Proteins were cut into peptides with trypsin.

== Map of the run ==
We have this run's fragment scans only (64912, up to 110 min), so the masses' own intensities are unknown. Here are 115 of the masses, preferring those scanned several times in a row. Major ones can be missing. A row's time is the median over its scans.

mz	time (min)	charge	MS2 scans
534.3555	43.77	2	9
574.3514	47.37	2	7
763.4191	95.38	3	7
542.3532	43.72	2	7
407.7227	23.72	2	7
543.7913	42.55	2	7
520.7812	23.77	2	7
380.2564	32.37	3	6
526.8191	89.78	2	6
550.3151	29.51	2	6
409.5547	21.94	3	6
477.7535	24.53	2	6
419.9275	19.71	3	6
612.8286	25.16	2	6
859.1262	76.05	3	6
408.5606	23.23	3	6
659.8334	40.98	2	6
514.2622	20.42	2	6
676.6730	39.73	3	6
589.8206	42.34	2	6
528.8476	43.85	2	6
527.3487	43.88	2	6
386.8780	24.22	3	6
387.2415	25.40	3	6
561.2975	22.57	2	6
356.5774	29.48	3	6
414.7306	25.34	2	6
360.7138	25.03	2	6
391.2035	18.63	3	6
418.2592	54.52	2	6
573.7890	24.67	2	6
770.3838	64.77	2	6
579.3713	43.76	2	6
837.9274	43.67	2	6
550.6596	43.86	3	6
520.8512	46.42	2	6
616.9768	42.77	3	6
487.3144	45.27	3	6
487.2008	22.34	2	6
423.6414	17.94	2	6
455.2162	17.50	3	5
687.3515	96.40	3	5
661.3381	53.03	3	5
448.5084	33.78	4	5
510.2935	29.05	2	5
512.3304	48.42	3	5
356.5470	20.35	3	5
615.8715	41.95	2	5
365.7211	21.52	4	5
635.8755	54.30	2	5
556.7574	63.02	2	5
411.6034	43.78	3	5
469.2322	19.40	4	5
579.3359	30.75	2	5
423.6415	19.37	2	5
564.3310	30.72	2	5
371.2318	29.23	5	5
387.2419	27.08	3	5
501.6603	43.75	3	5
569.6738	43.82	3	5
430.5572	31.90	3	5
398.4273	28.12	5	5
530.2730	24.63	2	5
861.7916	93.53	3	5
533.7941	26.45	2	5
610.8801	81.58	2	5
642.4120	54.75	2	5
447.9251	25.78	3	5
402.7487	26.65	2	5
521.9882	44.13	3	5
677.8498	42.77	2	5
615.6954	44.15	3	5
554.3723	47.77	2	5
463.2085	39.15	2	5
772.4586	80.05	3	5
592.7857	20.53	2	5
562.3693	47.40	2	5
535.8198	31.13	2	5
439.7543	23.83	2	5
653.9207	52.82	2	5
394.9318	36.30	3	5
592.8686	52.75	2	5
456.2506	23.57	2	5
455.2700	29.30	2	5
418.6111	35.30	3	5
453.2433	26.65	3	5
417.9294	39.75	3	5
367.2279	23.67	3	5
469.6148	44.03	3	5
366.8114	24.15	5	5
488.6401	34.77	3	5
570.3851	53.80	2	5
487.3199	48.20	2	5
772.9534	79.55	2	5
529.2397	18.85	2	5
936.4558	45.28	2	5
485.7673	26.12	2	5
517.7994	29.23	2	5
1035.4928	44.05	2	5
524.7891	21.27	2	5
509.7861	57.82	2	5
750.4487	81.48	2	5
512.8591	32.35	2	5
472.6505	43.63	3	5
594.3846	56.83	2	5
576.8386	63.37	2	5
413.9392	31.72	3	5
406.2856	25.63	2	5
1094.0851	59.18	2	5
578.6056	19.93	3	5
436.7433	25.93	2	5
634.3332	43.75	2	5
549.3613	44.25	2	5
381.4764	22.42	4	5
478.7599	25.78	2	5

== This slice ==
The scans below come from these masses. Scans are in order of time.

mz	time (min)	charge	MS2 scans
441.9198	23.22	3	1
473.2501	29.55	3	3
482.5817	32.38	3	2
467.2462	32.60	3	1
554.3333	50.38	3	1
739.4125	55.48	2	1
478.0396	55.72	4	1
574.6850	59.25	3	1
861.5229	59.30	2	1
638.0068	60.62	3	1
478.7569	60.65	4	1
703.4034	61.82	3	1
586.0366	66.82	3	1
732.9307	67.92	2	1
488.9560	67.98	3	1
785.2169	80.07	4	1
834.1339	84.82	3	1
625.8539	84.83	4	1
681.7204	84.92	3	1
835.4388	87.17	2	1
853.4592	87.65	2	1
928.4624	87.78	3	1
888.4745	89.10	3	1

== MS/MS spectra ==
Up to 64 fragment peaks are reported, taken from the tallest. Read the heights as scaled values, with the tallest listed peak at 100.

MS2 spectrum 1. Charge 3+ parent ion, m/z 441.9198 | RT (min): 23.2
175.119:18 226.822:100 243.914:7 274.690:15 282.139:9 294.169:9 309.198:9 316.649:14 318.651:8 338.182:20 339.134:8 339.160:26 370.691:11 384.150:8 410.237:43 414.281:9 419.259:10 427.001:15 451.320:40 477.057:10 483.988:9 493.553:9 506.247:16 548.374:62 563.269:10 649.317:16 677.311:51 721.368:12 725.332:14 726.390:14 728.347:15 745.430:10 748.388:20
Fragment ions: y1 = 451.320 | y2 = 548.374 | y2^2+ = 274.690 | b2 = 294.169 | b4 = 506.247 | b5 = 563.269 | b5^2+ = 282.139 | b6 = 677.311 | b6^2+ = 339.160 | a6 = 649.317 | int(PDGN) = 384.150
First choice: RHPDGNVPK[+304.2071] (0.99)

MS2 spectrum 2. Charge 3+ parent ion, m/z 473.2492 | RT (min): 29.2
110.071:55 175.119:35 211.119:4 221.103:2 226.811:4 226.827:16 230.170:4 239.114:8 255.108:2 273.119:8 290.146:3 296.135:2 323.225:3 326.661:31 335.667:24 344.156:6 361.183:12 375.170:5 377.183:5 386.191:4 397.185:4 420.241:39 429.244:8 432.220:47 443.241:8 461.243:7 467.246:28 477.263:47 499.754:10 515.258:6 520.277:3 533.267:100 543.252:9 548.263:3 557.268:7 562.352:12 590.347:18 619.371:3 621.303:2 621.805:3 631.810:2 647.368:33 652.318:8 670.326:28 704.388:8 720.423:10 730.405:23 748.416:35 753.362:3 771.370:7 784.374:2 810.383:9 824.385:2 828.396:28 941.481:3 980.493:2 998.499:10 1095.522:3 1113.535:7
Fragment ions: y1 = 175.119 | y2 = 290.146 | y3 = 361.183 | y4 = 432.220 | y5 = 533.267 | y6 = 670.326 | y6^2+ = 335.667 | y7 = 771.370 | y7^2+ = 386.191 | y8 = 828.396 | y9 = 941.481 | y10 = 998.499 | y10^2+ = 499.754 | b1 = 420.241 | b2 = 477.263 | b3 = 590.347 | b4 = 647.368 | b5 = 748.416 | b6^2+ = 443.241 | y2-17 = 273.119 | y3-17 = 344.156 | y5-18 = 515.258 | y6-18 = 652.318 | y6-18^2+ = 326.661 | y7-18 = 753.362 | y7-18^2+ = 377.183 | y8-18 = 810.383 | y10-18 = 980.493 | b5-18 = 730.405 | b8-18^2+ = 520.277 | a3 = 562.352 | a4 = 619.371 | a5 = 720.423 | p-18^3+ = 467.246 | int(TH-28) = 211.119 | int(TH-18) = 221.103 | int(TH) = 239.114 | int(GTH) = 296.135 | int(GTHT) = 397.185 | immonium H = 110.071
First choice: [+304.2071]-DGIGTHTAADR (0.99)

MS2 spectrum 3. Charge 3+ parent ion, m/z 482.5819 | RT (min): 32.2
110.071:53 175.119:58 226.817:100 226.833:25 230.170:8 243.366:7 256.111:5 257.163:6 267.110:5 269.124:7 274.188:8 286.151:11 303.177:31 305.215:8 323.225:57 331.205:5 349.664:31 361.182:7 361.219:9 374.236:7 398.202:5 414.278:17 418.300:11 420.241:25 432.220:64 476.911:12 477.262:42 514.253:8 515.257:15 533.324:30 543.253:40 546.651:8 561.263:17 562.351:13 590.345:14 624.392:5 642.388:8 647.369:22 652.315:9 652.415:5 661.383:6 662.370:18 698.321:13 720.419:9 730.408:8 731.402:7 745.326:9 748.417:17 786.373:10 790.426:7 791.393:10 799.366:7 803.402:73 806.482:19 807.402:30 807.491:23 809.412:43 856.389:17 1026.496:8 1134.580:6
Against scan 2, the neutral mass is about 28.00 Da heavier. The peaks in common include that scan's b1, b2, b3, b4, b5, y1, y3 and y4. Moved by the same mass, divided by the ion's charge: scan 2's y5 to 561.263, y6 to 698.321, y6^2+ to 349.664, y7 to 799.366, y8 to 856.389.
Fragment ions: y1 = 175.119 | y3 = 361.182 | y4 = 432.220 | y5 = 561.263 | y6 = 698.321 | y6^2+ = 349.664 | y7 = 799.366 | y8 = 856.389 | y10 = 1026.496 | b1 = 420.241 | b2 = 477.262 | b3 = 590.345 | b4 = 647.369 | b5 = 748.417 | y5-18 = 543.253 | b5-18 = 730.408 | a3 = 562.351 | a5 = 720.419 | int(HT[+27.9949]) = 267.110 | immonium H = 110.071 | cleaved tag = 305.215
First choice: [+304.2071]-DGIGTHT[+27.9949]AADR (0.90)

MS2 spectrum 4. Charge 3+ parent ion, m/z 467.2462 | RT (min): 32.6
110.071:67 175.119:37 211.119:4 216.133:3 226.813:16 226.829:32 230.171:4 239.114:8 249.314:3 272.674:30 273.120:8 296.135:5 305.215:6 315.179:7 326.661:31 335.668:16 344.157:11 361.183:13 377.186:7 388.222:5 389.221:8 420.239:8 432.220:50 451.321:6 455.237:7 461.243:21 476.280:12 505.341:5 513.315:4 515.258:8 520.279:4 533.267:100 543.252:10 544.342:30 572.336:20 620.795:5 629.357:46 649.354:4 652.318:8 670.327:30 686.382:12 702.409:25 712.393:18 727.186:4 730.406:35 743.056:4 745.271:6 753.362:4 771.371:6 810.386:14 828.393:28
Fragment ions: y1 = 175.119 | y3 = 361.183 | y4 = 432.220 | y5 = 533.267 | y6 = 670.327 | y6^2+ = 335.668 | y7 = 771.371 | y8 = 828.393 | b3 = 572.336 | b4 = 629.357 | b5 = 730.406 | b8^2+ = 520.279 | y2-17 = 273.120 | y3-17 = 344.157 | y5-18 = 515.258 | y6-18 = 652.318 | y6-18^2+ = 326.661 | y7-18 = 753.362 | y7-18^2+ = 377.186 | y8-18 = 810.386 | b5-18 = 712.393 | a3 = 544.342 | a5 = 702.409 | p-18^3+ = 461.243 | int(TH-28) = 211.119 | int(TH) = 239.114 | int(GTH) = 296.135 | immonium H = 110.071 | cleaved tag = 305.215
First choice: [+304.2071]-D[-18.0106]GIGTHTAADR (0.45)

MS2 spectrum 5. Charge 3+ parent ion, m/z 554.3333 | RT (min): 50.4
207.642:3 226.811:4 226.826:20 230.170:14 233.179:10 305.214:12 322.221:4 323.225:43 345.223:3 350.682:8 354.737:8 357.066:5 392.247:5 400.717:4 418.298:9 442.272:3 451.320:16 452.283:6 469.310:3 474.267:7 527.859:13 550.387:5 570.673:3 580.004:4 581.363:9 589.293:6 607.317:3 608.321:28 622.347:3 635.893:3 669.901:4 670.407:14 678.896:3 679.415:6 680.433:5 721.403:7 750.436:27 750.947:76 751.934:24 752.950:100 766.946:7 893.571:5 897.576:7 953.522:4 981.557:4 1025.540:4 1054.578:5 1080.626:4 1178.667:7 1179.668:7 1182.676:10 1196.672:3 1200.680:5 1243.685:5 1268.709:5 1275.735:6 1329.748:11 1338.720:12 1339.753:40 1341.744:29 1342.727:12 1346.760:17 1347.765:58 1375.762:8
Fragment ions: y3^2+ = 354.737 | y6 = 981.557 | y7 = 1080.626 | y8 = 1243.685 | y8^2+ = 622.347 | b1 = 418.298 | b2 = 581.363 | b3 = 680.433 | b6 = 953.522 | b7 = 1054.578 | cleaved tag = 305.214
First choice: [+304.2071]-LYVASDTK[+304.2071]R (0.90)

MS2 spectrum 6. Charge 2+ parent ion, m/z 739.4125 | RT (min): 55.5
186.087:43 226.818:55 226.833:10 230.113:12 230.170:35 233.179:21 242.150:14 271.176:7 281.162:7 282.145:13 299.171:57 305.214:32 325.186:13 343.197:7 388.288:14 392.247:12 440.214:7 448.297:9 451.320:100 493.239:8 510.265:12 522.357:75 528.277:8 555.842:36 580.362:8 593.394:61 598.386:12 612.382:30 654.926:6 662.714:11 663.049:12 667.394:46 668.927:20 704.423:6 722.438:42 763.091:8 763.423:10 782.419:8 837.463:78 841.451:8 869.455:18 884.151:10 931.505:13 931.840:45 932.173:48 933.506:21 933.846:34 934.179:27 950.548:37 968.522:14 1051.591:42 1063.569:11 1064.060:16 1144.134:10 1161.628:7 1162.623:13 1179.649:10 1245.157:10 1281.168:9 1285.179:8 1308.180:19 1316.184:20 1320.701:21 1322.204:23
Fragment ions: y1 = 451.320 | y2 = 522.357 | y3 = 593.394 | y4 = 722.438 | y5 = 837.463 | y6 = 950.548 | y7 = 1051.591 | y8 = 1179.649 | b2 = 186.087 | b3 = 299.171 | b5 = 528.277 | y4-18 = 704.423 | y8-17 = 1162.623 | b3-18 = 281.162 | b3-17 = 282.145 | b5-18 = 510.265 | a3 = 271.176 | int(QT) = 230.113 | int(IQ) = 242.150 | int(IQT-18) = 325.186 | int(IQT) = 343.197 | cleaved tag = 305.214
First choice: NAIQTLDEAAK[+304.2071] (0.99)

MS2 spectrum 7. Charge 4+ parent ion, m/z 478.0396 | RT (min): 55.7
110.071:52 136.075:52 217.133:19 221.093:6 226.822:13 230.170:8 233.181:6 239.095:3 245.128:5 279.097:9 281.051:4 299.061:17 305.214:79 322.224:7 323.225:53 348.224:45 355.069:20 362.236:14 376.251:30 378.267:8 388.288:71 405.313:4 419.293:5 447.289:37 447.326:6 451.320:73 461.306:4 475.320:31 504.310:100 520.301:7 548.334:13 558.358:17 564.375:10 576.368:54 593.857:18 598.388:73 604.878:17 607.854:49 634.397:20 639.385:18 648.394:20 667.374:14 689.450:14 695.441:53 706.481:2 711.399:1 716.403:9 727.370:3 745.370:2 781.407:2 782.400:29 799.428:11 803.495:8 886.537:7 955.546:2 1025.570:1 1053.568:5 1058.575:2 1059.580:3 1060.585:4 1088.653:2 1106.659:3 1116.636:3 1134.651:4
Fragment ions: y1 = 451.320 | y2 = 598.388 | y3 = 695.441 | y3^2+ = 348.224 | y4^2+ = 564.375 | b1 = 376.251 | b2 = 447.289 | b3 = 504.310 | b4 = 667.374 | b5 = 782.400 | b6^2+ = 607.854 | a2 = 419.293 | int(PF-28) = 217.133 | int(GY) = 221.093 | int(PF) = 245.128 | int(YD) = 279.097 | int(DK[+304.2071]) = 548.334 | int(YDK[+304.2071]) = 711.399 | immonium Y = 136.075 | cleaved tag = 305.214
First choice: [+304.2071]-AAGYDK[+304.2071]PFK[+304.2071] (0.99)

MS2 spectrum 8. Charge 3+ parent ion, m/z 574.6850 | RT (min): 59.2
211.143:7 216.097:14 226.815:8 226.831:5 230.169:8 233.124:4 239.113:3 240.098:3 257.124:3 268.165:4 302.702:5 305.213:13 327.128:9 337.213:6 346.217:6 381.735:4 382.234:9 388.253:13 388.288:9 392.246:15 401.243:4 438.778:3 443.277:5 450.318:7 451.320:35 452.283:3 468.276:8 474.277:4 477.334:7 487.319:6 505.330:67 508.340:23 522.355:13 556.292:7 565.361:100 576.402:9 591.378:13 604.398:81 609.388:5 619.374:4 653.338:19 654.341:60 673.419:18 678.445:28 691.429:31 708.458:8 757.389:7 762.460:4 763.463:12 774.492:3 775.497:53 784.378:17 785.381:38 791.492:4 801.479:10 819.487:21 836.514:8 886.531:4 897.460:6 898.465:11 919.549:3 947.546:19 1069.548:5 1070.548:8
Fragment ions: y1 = 451.320 | y2 = 508.340 | y3 = 565.361 | y4 = 678.445 | y5 = 775.497 | y5^2+ = 388.253 | y6^2+ = 452.283 | b1 = 392.246 | b2 = 505.330 | b3 = 604.398 | b4 = 691.429 | b5 = 819.487 | b6 = 947.546 | y6-17 = 886.531 | b2-18 = 487.319 | b4-18 = 673.419 | b5-18 = 801.479 | a2 = 477.334 | a3 = 576.402 | a5 = 791.492 | a6 = 919.549 | int(PL) = 211.143 | int(SQ) = 216.097 | int(QQ) = 257.124 | int(PLG) = 268.165 | cleaved tag = 305.213
First choice: [+304.2071]-SLVSQQPLGGK[+304.2071] (0.99)

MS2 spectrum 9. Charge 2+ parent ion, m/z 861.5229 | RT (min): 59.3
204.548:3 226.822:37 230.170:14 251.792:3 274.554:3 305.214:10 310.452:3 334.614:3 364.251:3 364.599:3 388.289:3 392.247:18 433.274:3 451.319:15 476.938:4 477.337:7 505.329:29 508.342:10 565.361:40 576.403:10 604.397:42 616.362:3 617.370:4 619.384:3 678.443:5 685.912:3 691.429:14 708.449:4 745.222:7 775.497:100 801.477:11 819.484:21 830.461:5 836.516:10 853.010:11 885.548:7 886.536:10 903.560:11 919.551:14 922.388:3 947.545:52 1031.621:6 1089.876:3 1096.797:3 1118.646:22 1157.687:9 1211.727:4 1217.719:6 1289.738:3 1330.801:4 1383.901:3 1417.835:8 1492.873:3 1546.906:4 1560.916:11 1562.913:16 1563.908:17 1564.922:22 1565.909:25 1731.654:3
The same neutral mass as scan 8, in a different charge state and at about the same time. Recurring here: scan 8's b4, b5, b6, y1, y2, y3, y4 and y5.
Fragment ions: y1 = 451.319 | y2 = 508.342 | y3 = 565.361 | y4 = 678.443 | y5 = 775.497 | y6 = 903.560 | y7 = 1031.621 | y8 = 1118.646 | y9 = 1217.719 | y10 = 1330.801 | b1 = 392.247 | b2 = 505.329 | b3 = 604.397 | b4 = 691.429 | b5 = 819.484 | b6 = 947.545 | b8 = 1157.687 | y6-17 = 886.536 | b5-18 = 801.477 | a1 = 364.251 | a2 = 477.337 | a3 = 576.403 | a6 = 919.551 | p-17^2+ = 853.010 | cleaved tag = 305.214
First choice: [+304.2071]-SLVSQQPLGGK[+304.2071] (0.99)

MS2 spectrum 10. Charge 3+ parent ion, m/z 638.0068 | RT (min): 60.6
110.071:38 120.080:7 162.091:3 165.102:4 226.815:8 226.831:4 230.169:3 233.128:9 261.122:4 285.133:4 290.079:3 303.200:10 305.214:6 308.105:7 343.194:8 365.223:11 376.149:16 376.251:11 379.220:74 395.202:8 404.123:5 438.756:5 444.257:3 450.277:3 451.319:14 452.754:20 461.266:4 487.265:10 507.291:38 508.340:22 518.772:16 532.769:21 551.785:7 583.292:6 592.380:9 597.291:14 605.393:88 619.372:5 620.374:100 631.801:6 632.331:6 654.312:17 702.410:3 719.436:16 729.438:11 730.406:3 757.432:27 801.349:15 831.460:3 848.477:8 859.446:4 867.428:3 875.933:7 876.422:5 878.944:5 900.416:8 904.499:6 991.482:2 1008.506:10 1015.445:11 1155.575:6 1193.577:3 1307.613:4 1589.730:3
Fragment ions: y1 = 451.319 | y2 = 508.340 | y3 = 605.393 | y3^2+ = 303.200 | y4 = 719.436 | y5 = 848.477 | y6 = 1008.506 | y7 = 1155.575 | b1 = 376.251 | b2 = 507.291 | b3 = 620.374 | b4 = 757.432 | b4^2+ = 379.220 | b5 = 904.499 | b5^2+ = 452.754 | b6^2+ = 532.769 | b7 = 1193.577 | b7^2+ = 597.291 | b8 = 1307.613 | b8^2+ = 654.312 | y4-17 = 702.410 | y6-17 = 991.482 | a3 = 592.380 | a4 = 729.438 | p-17^3+ = 632.331 | int(HF) = 285.133 | int(C[+57.0215]E) = 290.079 | int(FC[+57.0215]) = 308.105 | int(C[+57.0215]EN) = 404.123 | immonium H = 110.071 | immonium F = 120.080 | cleaved tag = 305.214
First choice: [+304.2071]-AMLHFC[+57.0215]ENPGK[+304.2071] (0.99)

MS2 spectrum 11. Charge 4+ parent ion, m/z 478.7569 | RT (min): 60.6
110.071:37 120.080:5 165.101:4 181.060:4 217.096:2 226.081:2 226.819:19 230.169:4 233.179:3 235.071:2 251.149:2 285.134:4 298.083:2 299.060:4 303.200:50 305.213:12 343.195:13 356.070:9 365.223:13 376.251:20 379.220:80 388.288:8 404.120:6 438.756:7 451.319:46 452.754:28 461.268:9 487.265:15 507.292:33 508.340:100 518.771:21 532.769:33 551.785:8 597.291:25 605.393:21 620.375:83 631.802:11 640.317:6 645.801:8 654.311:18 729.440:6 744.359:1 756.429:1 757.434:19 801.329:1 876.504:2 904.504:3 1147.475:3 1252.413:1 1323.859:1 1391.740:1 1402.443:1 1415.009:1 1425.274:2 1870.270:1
The same neutral mass as scan 10, at another charge and at about the same time. Recurring here: scan 10's b5^2+, b6^2+, b7^2+, b8^2+, y1, y2, y3 and y3^2+.
Fragment ions: y1 = 451.319 | y2 = 508.340 | y3 = 605.393 | y3^2+ = 303.200 | b1 = 376.251 | b2 = 507.292 | b3 = 620.375 | b4 = 757.434 | b4^2+ = 379.220 | b5 = 904.504 | b5^2+ = 452.754 | b6^2+ = 532.769 | b7^2+ = 597.291 | b8^2+ = 654.311 | b8-17^2+ = 645.801 | a4 = 729.440 | a5 = 876.504 | int(LH) = 251.149 | int(HF) = 285.134 | int(C[+57.0215]EN) = 404.120 | immonium H = 110.071 | immonium F = 120.080 | cleaved tag = 305.213
First choice: [+304.2071]-AMLHFC[+57.0215]ENPGK[+304.2071] (0.99)

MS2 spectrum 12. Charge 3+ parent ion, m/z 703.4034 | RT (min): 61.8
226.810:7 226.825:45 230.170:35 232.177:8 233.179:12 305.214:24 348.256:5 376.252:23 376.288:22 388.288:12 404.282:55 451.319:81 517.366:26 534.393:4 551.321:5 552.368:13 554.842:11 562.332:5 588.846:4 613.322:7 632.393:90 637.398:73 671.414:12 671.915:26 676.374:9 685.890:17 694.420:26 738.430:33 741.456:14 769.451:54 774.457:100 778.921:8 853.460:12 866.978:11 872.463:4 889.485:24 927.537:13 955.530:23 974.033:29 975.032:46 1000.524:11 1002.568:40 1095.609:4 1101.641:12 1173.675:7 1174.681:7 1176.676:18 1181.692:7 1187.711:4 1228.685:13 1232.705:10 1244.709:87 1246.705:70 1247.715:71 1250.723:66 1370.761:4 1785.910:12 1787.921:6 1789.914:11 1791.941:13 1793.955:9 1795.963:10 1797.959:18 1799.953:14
Fragment ions: y1 = 451.319 | y2 = 552.368 | y4 = 738.430 | y5 = 853.460 | y6 = 1000.524 | y9^2+ = 866.978 | b1 = 376.252 | b2 = 562.332 | b3 = 676.374 | b4^2+ = 554.842 | b6 = 1370.761 | b6^2+ = 685.890 | b8^2+ = 778.921 | a1 = 348.256 | cleaved tag = 305.214
First choice: [+304.2071]-AWNK[+304.2071]FDGETK[+304.2071] (0.99)

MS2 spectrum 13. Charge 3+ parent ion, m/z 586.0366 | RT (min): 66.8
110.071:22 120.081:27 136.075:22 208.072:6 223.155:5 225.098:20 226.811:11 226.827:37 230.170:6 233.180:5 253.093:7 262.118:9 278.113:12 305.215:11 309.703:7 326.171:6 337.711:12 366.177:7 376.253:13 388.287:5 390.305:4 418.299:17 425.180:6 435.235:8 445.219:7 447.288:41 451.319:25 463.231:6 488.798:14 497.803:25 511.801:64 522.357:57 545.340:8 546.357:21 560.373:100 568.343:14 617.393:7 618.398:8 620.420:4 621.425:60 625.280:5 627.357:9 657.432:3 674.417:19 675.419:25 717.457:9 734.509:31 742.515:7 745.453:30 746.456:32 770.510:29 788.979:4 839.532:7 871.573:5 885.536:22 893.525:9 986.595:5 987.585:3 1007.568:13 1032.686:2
Fragment ions: y1 = 451.319 | y2 = 522.357 | y3 = 621.425 | y4 = 734.509 | y5 = 871.573 | y6 = 986.595 | b1 = 376.253 | b2 = 447.288 | b3 = 560.373 | b4 = 657.432 | b5 = 770.510 | b6 = 885.536 | b7^2+ = 511.801 | b8^2+ = 568.343 | a5 = 742.515 | int(N[+0.9840]H-28) = 225.098 | int(N[+0.9840]H) = 253.093 | int(PLN[+0.9840]) = 326.171 | int(LN[+0.9840]H) = 366.177 | int(PLN[+0.9840]H) = 463.231 | immonium H = 110.071 | cleaved tag = 305.215
First choice: [+304.2071]-AALPLN[+0.9840]HLVAK[+304.2071] (0.99)

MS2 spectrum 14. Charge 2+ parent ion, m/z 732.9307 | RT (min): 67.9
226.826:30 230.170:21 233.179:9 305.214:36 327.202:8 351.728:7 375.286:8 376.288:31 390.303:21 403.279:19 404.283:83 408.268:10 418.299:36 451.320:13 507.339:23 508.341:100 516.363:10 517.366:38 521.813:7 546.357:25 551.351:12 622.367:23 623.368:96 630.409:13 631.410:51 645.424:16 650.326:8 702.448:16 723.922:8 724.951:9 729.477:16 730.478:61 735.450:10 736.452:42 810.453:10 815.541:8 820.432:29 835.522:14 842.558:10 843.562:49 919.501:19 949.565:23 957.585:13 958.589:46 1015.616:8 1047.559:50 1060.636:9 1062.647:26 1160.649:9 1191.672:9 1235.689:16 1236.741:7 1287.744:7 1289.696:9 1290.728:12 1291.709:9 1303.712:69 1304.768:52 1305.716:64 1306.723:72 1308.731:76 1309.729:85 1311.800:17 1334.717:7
Fragment ions: y6 = 650.326 | y8 = 820.432 | y9 = 919.501 | y10 = 1047.559 | b1 = 418.299 | b2 = 546.357 | b3 = 645.424 | b4 = 702.448 | b8 = 1060.636 | b9 = 1191.672 | a1 = 390.303 | p-18^2+ = 723.922 | cleaved tag = 305.214
First choice: [+304.2071]-IQVGISSAMVR (0.99)

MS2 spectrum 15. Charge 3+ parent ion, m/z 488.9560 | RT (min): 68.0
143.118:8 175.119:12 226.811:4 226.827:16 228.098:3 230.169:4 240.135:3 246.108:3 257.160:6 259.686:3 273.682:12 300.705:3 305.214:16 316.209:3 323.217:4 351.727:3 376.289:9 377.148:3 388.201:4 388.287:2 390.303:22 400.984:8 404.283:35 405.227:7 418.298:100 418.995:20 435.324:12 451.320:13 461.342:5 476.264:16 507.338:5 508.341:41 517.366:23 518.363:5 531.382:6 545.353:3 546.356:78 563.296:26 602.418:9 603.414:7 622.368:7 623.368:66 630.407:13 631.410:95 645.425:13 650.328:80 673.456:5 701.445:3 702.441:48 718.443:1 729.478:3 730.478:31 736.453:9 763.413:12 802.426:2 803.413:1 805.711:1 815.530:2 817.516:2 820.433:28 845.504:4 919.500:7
The same neutral mass as scan 14, at another charge and at about the same time. Shared peaks include that scan's b1, b2, b3, b4, y6, y8 and y9.
Fragment ions: y1 = 175.119 | y3 = 405.227 | y4 = 476.264 | y5 = 563.296 | y6 = 650.328 | y7 = 763.413 | y8 = 820.433 | y9 = 919.500 | b1 = 418.298 | b2 = 546.356 | b3 = 645.425 | b4 = 702.441 | b5 = 815.530 | y2-17 = 257.160 | y3-17 = 388.201 | y8-18 = 802.426 | y8-17 = 803.413 | a1 = 390.303 | a2 = 518.363 | int(SSA-18) = 228.098 | int(SSA) = 246.108 | int(SSAM) = 377.148 | cleaved tag = 305.214
First choice: [+304.2071]-IQVGISSAMVR (0.99)

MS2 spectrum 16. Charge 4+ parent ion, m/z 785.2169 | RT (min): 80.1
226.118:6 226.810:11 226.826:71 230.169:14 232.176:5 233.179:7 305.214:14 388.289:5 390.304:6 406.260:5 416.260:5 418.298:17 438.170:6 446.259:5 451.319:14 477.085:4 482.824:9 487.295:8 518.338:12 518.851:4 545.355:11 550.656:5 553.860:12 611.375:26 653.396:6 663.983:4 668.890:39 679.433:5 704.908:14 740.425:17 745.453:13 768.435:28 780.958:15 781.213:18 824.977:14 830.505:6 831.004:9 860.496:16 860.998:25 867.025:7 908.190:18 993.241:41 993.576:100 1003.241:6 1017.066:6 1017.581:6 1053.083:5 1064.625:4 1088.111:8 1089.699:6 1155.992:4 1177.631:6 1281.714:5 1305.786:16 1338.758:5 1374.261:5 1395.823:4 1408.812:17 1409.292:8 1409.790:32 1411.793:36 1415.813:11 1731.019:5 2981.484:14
Fragment ions: y3 = 416.260 | y4 = 487.295 | y7 = 1089.699 | y7^2+ = 545.355 | y9 = 1305.786 | y9^2+ = 653.396 | y11^2+ = 745.453 | y13^2+ = 830.505 | b1 = 418.298 | b3^2+ = 482.824 | b4^2+ = 518.338 | b5^2+ = 553.860 | b6^2+ = 611.375 | b7^2+ = 668.890 | b10^2+ = 768.435 | b11^2+ = 824.977 | b12^2+ = 860.496 | a1 = 390.304 | p-17^4+ = 780.958 | cleaved tag = 305.214 | p-17^4+ iso1 = 781.213 | y13^2+ iso1 = 831.004 | b12^2+ iso1 = 860.998
First choice: [+304.2071]-INK[+304.2071]AADDAAGLAISEGLK[+304.2071]AQIR (0.99)

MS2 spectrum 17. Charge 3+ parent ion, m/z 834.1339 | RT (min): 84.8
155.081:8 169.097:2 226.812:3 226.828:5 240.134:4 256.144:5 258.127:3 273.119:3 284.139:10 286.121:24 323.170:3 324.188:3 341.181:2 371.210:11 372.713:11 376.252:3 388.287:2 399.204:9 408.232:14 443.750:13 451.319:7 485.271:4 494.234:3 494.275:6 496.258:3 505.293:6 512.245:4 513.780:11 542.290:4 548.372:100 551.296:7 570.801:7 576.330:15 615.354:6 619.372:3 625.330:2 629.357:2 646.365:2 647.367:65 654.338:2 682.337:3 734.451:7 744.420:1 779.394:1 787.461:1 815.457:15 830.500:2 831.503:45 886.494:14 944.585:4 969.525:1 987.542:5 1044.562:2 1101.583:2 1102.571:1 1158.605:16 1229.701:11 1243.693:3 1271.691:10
Fragment ions: y1 = 451.319 | y2 = 548.372 | y3 = 734.451 | y4 = 831.503 | y5 = 944.585 | y8 = 1229.701 | y8^2+ = 615.354 | b1 = 376.252 | b2 = 505.293 | b3 = 576.330 | b4 = 647.367 | b5 = 744.420 | b6 = 815.457 | b7 = 886.494 | b8 = 987.542 | b9 = 1044.562 | b10 = 1101.583 | b11 = 1158.605 | b12 = 1271.691 | b4-18 = 629.357 | b8-18 = 969.525 | a4 = 619.372 | a6 = 787.461 | a12 = 1243.693 | int(PG) = 155.081 | int(AP) = 169.097 | int(AAP) = 240.134 | int(PW-28) = 256.144 | int(TGGG) = 273.119 | int(PW) = 284.139 | int(PGM) = 286.121 | int(PAAT) = 341.181 | int(IPGM) = 399.204 | int(LPWP) = 494.275 | int(PGMLP) = 496.258 | int(PGMLPW) = 682.337
First choice: [+304.2071]-AEAAPAATGGGIPGMLPWPK[+304.2071] (0.99)

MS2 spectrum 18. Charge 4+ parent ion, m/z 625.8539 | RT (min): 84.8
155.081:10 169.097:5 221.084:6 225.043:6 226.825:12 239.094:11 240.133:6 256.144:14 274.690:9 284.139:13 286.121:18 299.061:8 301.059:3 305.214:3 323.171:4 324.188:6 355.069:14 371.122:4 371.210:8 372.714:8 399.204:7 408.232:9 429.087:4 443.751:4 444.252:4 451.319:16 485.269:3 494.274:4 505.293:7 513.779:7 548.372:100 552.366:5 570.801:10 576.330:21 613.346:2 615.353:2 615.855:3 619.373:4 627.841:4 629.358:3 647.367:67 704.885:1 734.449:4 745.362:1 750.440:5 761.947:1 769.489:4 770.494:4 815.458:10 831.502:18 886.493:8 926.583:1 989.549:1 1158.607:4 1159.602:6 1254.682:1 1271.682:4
The same neutral mass as scan 17, at another charge and at about the same time. Shared peaks include scan 17's b7, b11, b12, y1, y2, y3, y4 and y8^2+.
Fragment ions: y1 = 451.319 | y2 = 548.372 | y2^2+ = 274.690 | y3 = 734.449 | y4 = 831.502 | y8^2+ = 615.353 | b2 = 505.293 | b3 = 576.330 | b4 = 647.367 | b6 = 815.458 | b7 = 886.493 | b11 = 1158.607 | b12 = 1271.682 | y18-18^2+ = 989.549 | b4-18 = 629.358 | a4 = 619.373 | int(PG) = 155.081 | int(AP) = 169.097 | int(AAP) = 240.133 | int(PW-28) = 256.144 | int(PW) = 284.139 | int(PGM) = 286.121 | int(IPGM) = 399.204 | int(LPWP) = 494.274 | cleaved tag = 305.214 | y8^2+ iso1 = 615.855
First choice: [+304.2071]-AEAAPAATGGGIPGMLPWPK[+304.2071] (0.99)

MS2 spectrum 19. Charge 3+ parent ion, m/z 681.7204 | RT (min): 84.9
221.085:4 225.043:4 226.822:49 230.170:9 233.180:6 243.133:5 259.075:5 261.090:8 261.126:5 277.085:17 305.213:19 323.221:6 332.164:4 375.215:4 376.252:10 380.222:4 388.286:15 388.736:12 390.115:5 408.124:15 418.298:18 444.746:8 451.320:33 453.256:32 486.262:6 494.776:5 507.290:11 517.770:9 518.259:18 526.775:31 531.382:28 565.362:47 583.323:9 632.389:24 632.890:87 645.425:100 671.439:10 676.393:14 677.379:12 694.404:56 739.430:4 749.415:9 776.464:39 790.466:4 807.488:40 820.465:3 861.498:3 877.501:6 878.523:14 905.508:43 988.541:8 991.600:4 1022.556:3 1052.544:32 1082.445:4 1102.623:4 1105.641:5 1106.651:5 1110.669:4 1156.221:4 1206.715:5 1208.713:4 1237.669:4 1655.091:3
Fragment ions: y1 = 451.320 | y2 = 565.362 | y3 = 694.404 | y4 = 807.488 | y5 = 878.523 | b1 = 418.298 | b2 = 531.382 | b3 = 645.425 | b4 = 776.464 | b5 = 905.508 | b6 = 1052.544 | y3-18 = 676.393 | y3-17 = 677.379 | y4-17 = 790.466 | y5-17 = 861.498 | b6-64 = 988.541 | int(IE) = 243.133 | int(EM[+15.9949]-18) = 259.075 | int(ME) = 261.090 | int(M[+15.9949]L) = 261.126 | int(EM[+15.9949]) = 277.085 | int(M[+15.9949]LA) = 332.164 | int(MEM[+15.9949]-18) = 390.115 | int(MEM[+15.9949]) = 408.124 | cleaved tag = 305.213
First choice: [+304.2071]-LLNMEM[+15.9949]LAIENK[+304.2071] (0.99)

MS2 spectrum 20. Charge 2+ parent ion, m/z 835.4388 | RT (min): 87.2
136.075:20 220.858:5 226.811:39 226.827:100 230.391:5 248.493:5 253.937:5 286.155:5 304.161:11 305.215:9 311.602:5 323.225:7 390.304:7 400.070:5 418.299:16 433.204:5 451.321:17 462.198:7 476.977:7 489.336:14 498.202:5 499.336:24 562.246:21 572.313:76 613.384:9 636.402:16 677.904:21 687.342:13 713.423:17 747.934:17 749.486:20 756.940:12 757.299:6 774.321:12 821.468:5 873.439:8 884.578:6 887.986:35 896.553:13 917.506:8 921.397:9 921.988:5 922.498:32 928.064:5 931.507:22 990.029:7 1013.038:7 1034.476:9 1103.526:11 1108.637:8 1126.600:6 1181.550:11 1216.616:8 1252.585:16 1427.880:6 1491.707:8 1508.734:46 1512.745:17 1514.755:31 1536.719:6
Fragment ions: y2 = 304.161 | y3 = 433.204 | y4 = 562.246 | y6 = 774.321 | y7 = 921.397 | y8 = 1034.476 | y9 = 1181.550 | y10 = 1252.585 | b1 = 418.299 | b2 = 489.336 | b3 = 636.402 | b4 = 749.486 | b5 = 896.553 | b7 = 1108.637 | y2-18 = 286.155 | y6-17 = 757.299 | a1 = 390.304 | cleaved tag = 305.215
First choice: [+304.2071]-LAFLFPDEEER (0.99)

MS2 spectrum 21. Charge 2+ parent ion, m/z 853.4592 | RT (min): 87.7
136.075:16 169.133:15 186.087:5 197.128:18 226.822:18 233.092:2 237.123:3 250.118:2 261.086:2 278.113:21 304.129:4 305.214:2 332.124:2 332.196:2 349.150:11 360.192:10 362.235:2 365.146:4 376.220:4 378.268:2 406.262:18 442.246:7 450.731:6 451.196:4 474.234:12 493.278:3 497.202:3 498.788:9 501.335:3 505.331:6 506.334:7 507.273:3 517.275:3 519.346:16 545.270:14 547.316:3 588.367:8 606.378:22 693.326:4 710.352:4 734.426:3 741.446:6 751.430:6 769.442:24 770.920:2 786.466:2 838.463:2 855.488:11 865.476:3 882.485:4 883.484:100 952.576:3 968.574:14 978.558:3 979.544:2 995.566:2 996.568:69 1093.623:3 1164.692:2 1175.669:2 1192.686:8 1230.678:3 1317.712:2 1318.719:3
Fragment ions: y2 = 237.123 | y6 = 710.352 | b1 = 406.262 | b2 = 519.346 | b3 = 606.378 | b4 = 769.442 | b5 = 883.484 | b6 = 996.568 | b7 = 1093.623 | b8 = 1192.686 | y4-17 = 497.202 | y6-17 = 693.326 | b2-18 = 501.335 | b3-18 = 588.367 | b4-18 = 751.430 | b5-18 = 865.476 | b6-18 = 978.558 | b6-17 = 979.544 | b8-17 = 1175.669 | a1 = 378.268 | a4 = 741.446 | a5 = 855.488 | a6 = 968.574 | a8 = 1164.692 | int(PV-28) = 169.133 | int(NA) = 186.087 | int(PV) = 197.128 | int(YN-28) = 250.118 | int(YN) = 278.113 | int(YNA) = 349.150 | int(PVY) = 360.192 | int(SYN) = 365.146 | int(PVYN) = 474.234 | int(PVYNA) = 545.270 | immonium Y = 136.075 | cleaved tag = 305.214
First choice: [+304.2071]-TISYNLPVYNAF (0.99)

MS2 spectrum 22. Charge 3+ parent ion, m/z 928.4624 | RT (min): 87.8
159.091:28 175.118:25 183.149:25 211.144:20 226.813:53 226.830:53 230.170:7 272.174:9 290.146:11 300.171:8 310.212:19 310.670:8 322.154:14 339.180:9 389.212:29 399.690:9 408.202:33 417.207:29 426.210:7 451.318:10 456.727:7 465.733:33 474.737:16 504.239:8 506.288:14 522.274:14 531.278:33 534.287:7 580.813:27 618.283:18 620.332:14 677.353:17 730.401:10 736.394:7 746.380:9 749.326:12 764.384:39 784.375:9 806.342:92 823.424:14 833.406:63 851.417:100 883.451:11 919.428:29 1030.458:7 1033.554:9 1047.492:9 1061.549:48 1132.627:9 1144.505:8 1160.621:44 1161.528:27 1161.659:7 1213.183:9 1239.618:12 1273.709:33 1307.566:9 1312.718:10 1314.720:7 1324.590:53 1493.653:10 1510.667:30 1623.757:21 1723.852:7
Fragment ions: y1 = 175.118 | y2 = 290.146 | y3 = 389.212 | y4 = 504.239 | y5 = 618.283 | y6 = 749.326 | y7 = 806.342 | y8 = 919.428 | y9 = 1047.492 | y10 = 1161.528 | y11 = 1324.590 | y12 = 1510.667 | y13 = 1623.757 | b2 = 506.288 | b3 = 620.332 | b4 = 677.353 | b5 = 764.384 | b6 = 851.417 | b8 = 1061.549 | b9 = 1160.621 | b10 = 1273.709 | y9-17 = 1030.458 | y10-17 = 1144.505 | y11-17 = 1307.566 | y12-17 = 1493.653 | b5-18 = 746.380 | b6-18 = 833.406 | a5 = 736.394 | a6 = 823.424 | a8 = 1033.554 | a9 = 1132.627 | int(PL-28) = 183.149 | int(PL) = 211.144 | int(LW-28) = 272.174 | int(LW) = 300.171 | int(PLV) = 310.212 | immonium W = 159.091
First choice: [+304.2071]-SNNGSSPLVLWYNQLGMNDVDR (0.99)

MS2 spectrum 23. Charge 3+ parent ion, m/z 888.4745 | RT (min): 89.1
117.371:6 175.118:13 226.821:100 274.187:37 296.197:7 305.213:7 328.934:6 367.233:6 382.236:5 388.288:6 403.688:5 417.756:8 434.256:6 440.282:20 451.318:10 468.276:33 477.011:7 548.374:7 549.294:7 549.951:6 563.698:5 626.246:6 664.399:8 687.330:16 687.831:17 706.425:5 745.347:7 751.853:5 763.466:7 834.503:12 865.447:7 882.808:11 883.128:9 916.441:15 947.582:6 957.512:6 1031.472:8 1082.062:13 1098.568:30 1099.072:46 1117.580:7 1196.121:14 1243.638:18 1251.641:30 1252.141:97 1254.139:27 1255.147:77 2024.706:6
Fragment ions: y1 = 175.118 | y2 = 274.187 | y8 = 916.441 | y9 = 1031.472 | y11^2+ = 687.330 | y12^2+ = 751.853 | y19^2+ = 1098.568 | b1 = 468.276 | b3 = 664.399 | b4 = 763.466 | b5 = 834.503 | b6 = 947.582 | a1 = 440.282 | int(PVV) = 296.197 | int(PVVA) = 367.233 | cleaved tag = 305.213 | y11^2+ iso1 = 687.831 | y19^2+ iso1 = 1099.072
First choice: [+304.2071]-YPVVALITEWRDENGNVEVR (0.99)

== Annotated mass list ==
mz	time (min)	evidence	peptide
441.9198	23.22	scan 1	RHPDGNVPK[+304.2071]
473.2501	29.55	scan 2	[+304.2071]-DGIGTHTAADR
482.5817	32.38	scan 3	[+304.2071]-DGIGTHT[+27.9949]AADR
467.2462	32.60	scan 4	[+304.2071]-D[-18.0106]GIGTHTAADR (only a guess)
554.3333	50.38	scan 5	[+304.2071]-LYVASDTK[+304.2071]R
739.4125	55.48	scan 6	NAIQTLDEAAK[+304.2071]
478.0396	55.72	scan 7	[+304.2071]-AAGYDK[+304.2071]PFK[+304.2071]
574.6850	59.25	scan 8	[+304.2071]-SLVSQQPLGGK[+304.2071]
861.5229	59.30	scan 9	[+304.2071]-SLVSQQPLGGK[+304.2071]
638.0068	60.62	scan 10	[+304.2071]-AMLHFC[+57.0215]ENPGK[+304.2071]
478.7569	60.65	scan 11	[+304.2071]-AMLHFC[+57.0215]ENPGK[+304.2071]
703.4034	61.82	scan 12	[+304.2071]-AWNK[+304.2071]FDGETK[+304.2071]
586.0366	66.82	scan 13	[+304.2071]-AALPLN[+0.9840]HLVAK[+304.2071]
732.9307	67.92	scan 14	[+304.2071]-IQVGISSAMVR
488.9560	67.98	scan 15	[+304.2071]-IQVGISSAMVR
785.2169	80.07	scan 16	[+304.2071]-INK[+304.2071]AADDAAGLAISEGLK[+304.2071]AQIR
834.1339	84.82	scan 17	[+304.2071]-AEAAPAATGGGIPGMLPWPK[+304.2071]
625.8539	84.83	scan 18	[+304.2071]-AEAAPAATGGGIPGMLPWPK[+304.2071]
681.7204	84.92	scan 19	[+304.2071]-LLNMEM[+15.9949]LAIENK[+304.2071]
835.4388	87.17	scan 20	[+304.2071]-LAFLFPDEEER
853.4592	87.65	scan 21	[+304.2071]-TISYNLPVYNAF
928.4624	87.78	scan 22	[+304.2071]-SNNGSSPLVLWYNQLGMNDVDR
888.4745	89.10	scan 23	[+304.2071]-YPVVALITEWRDENGNVEVR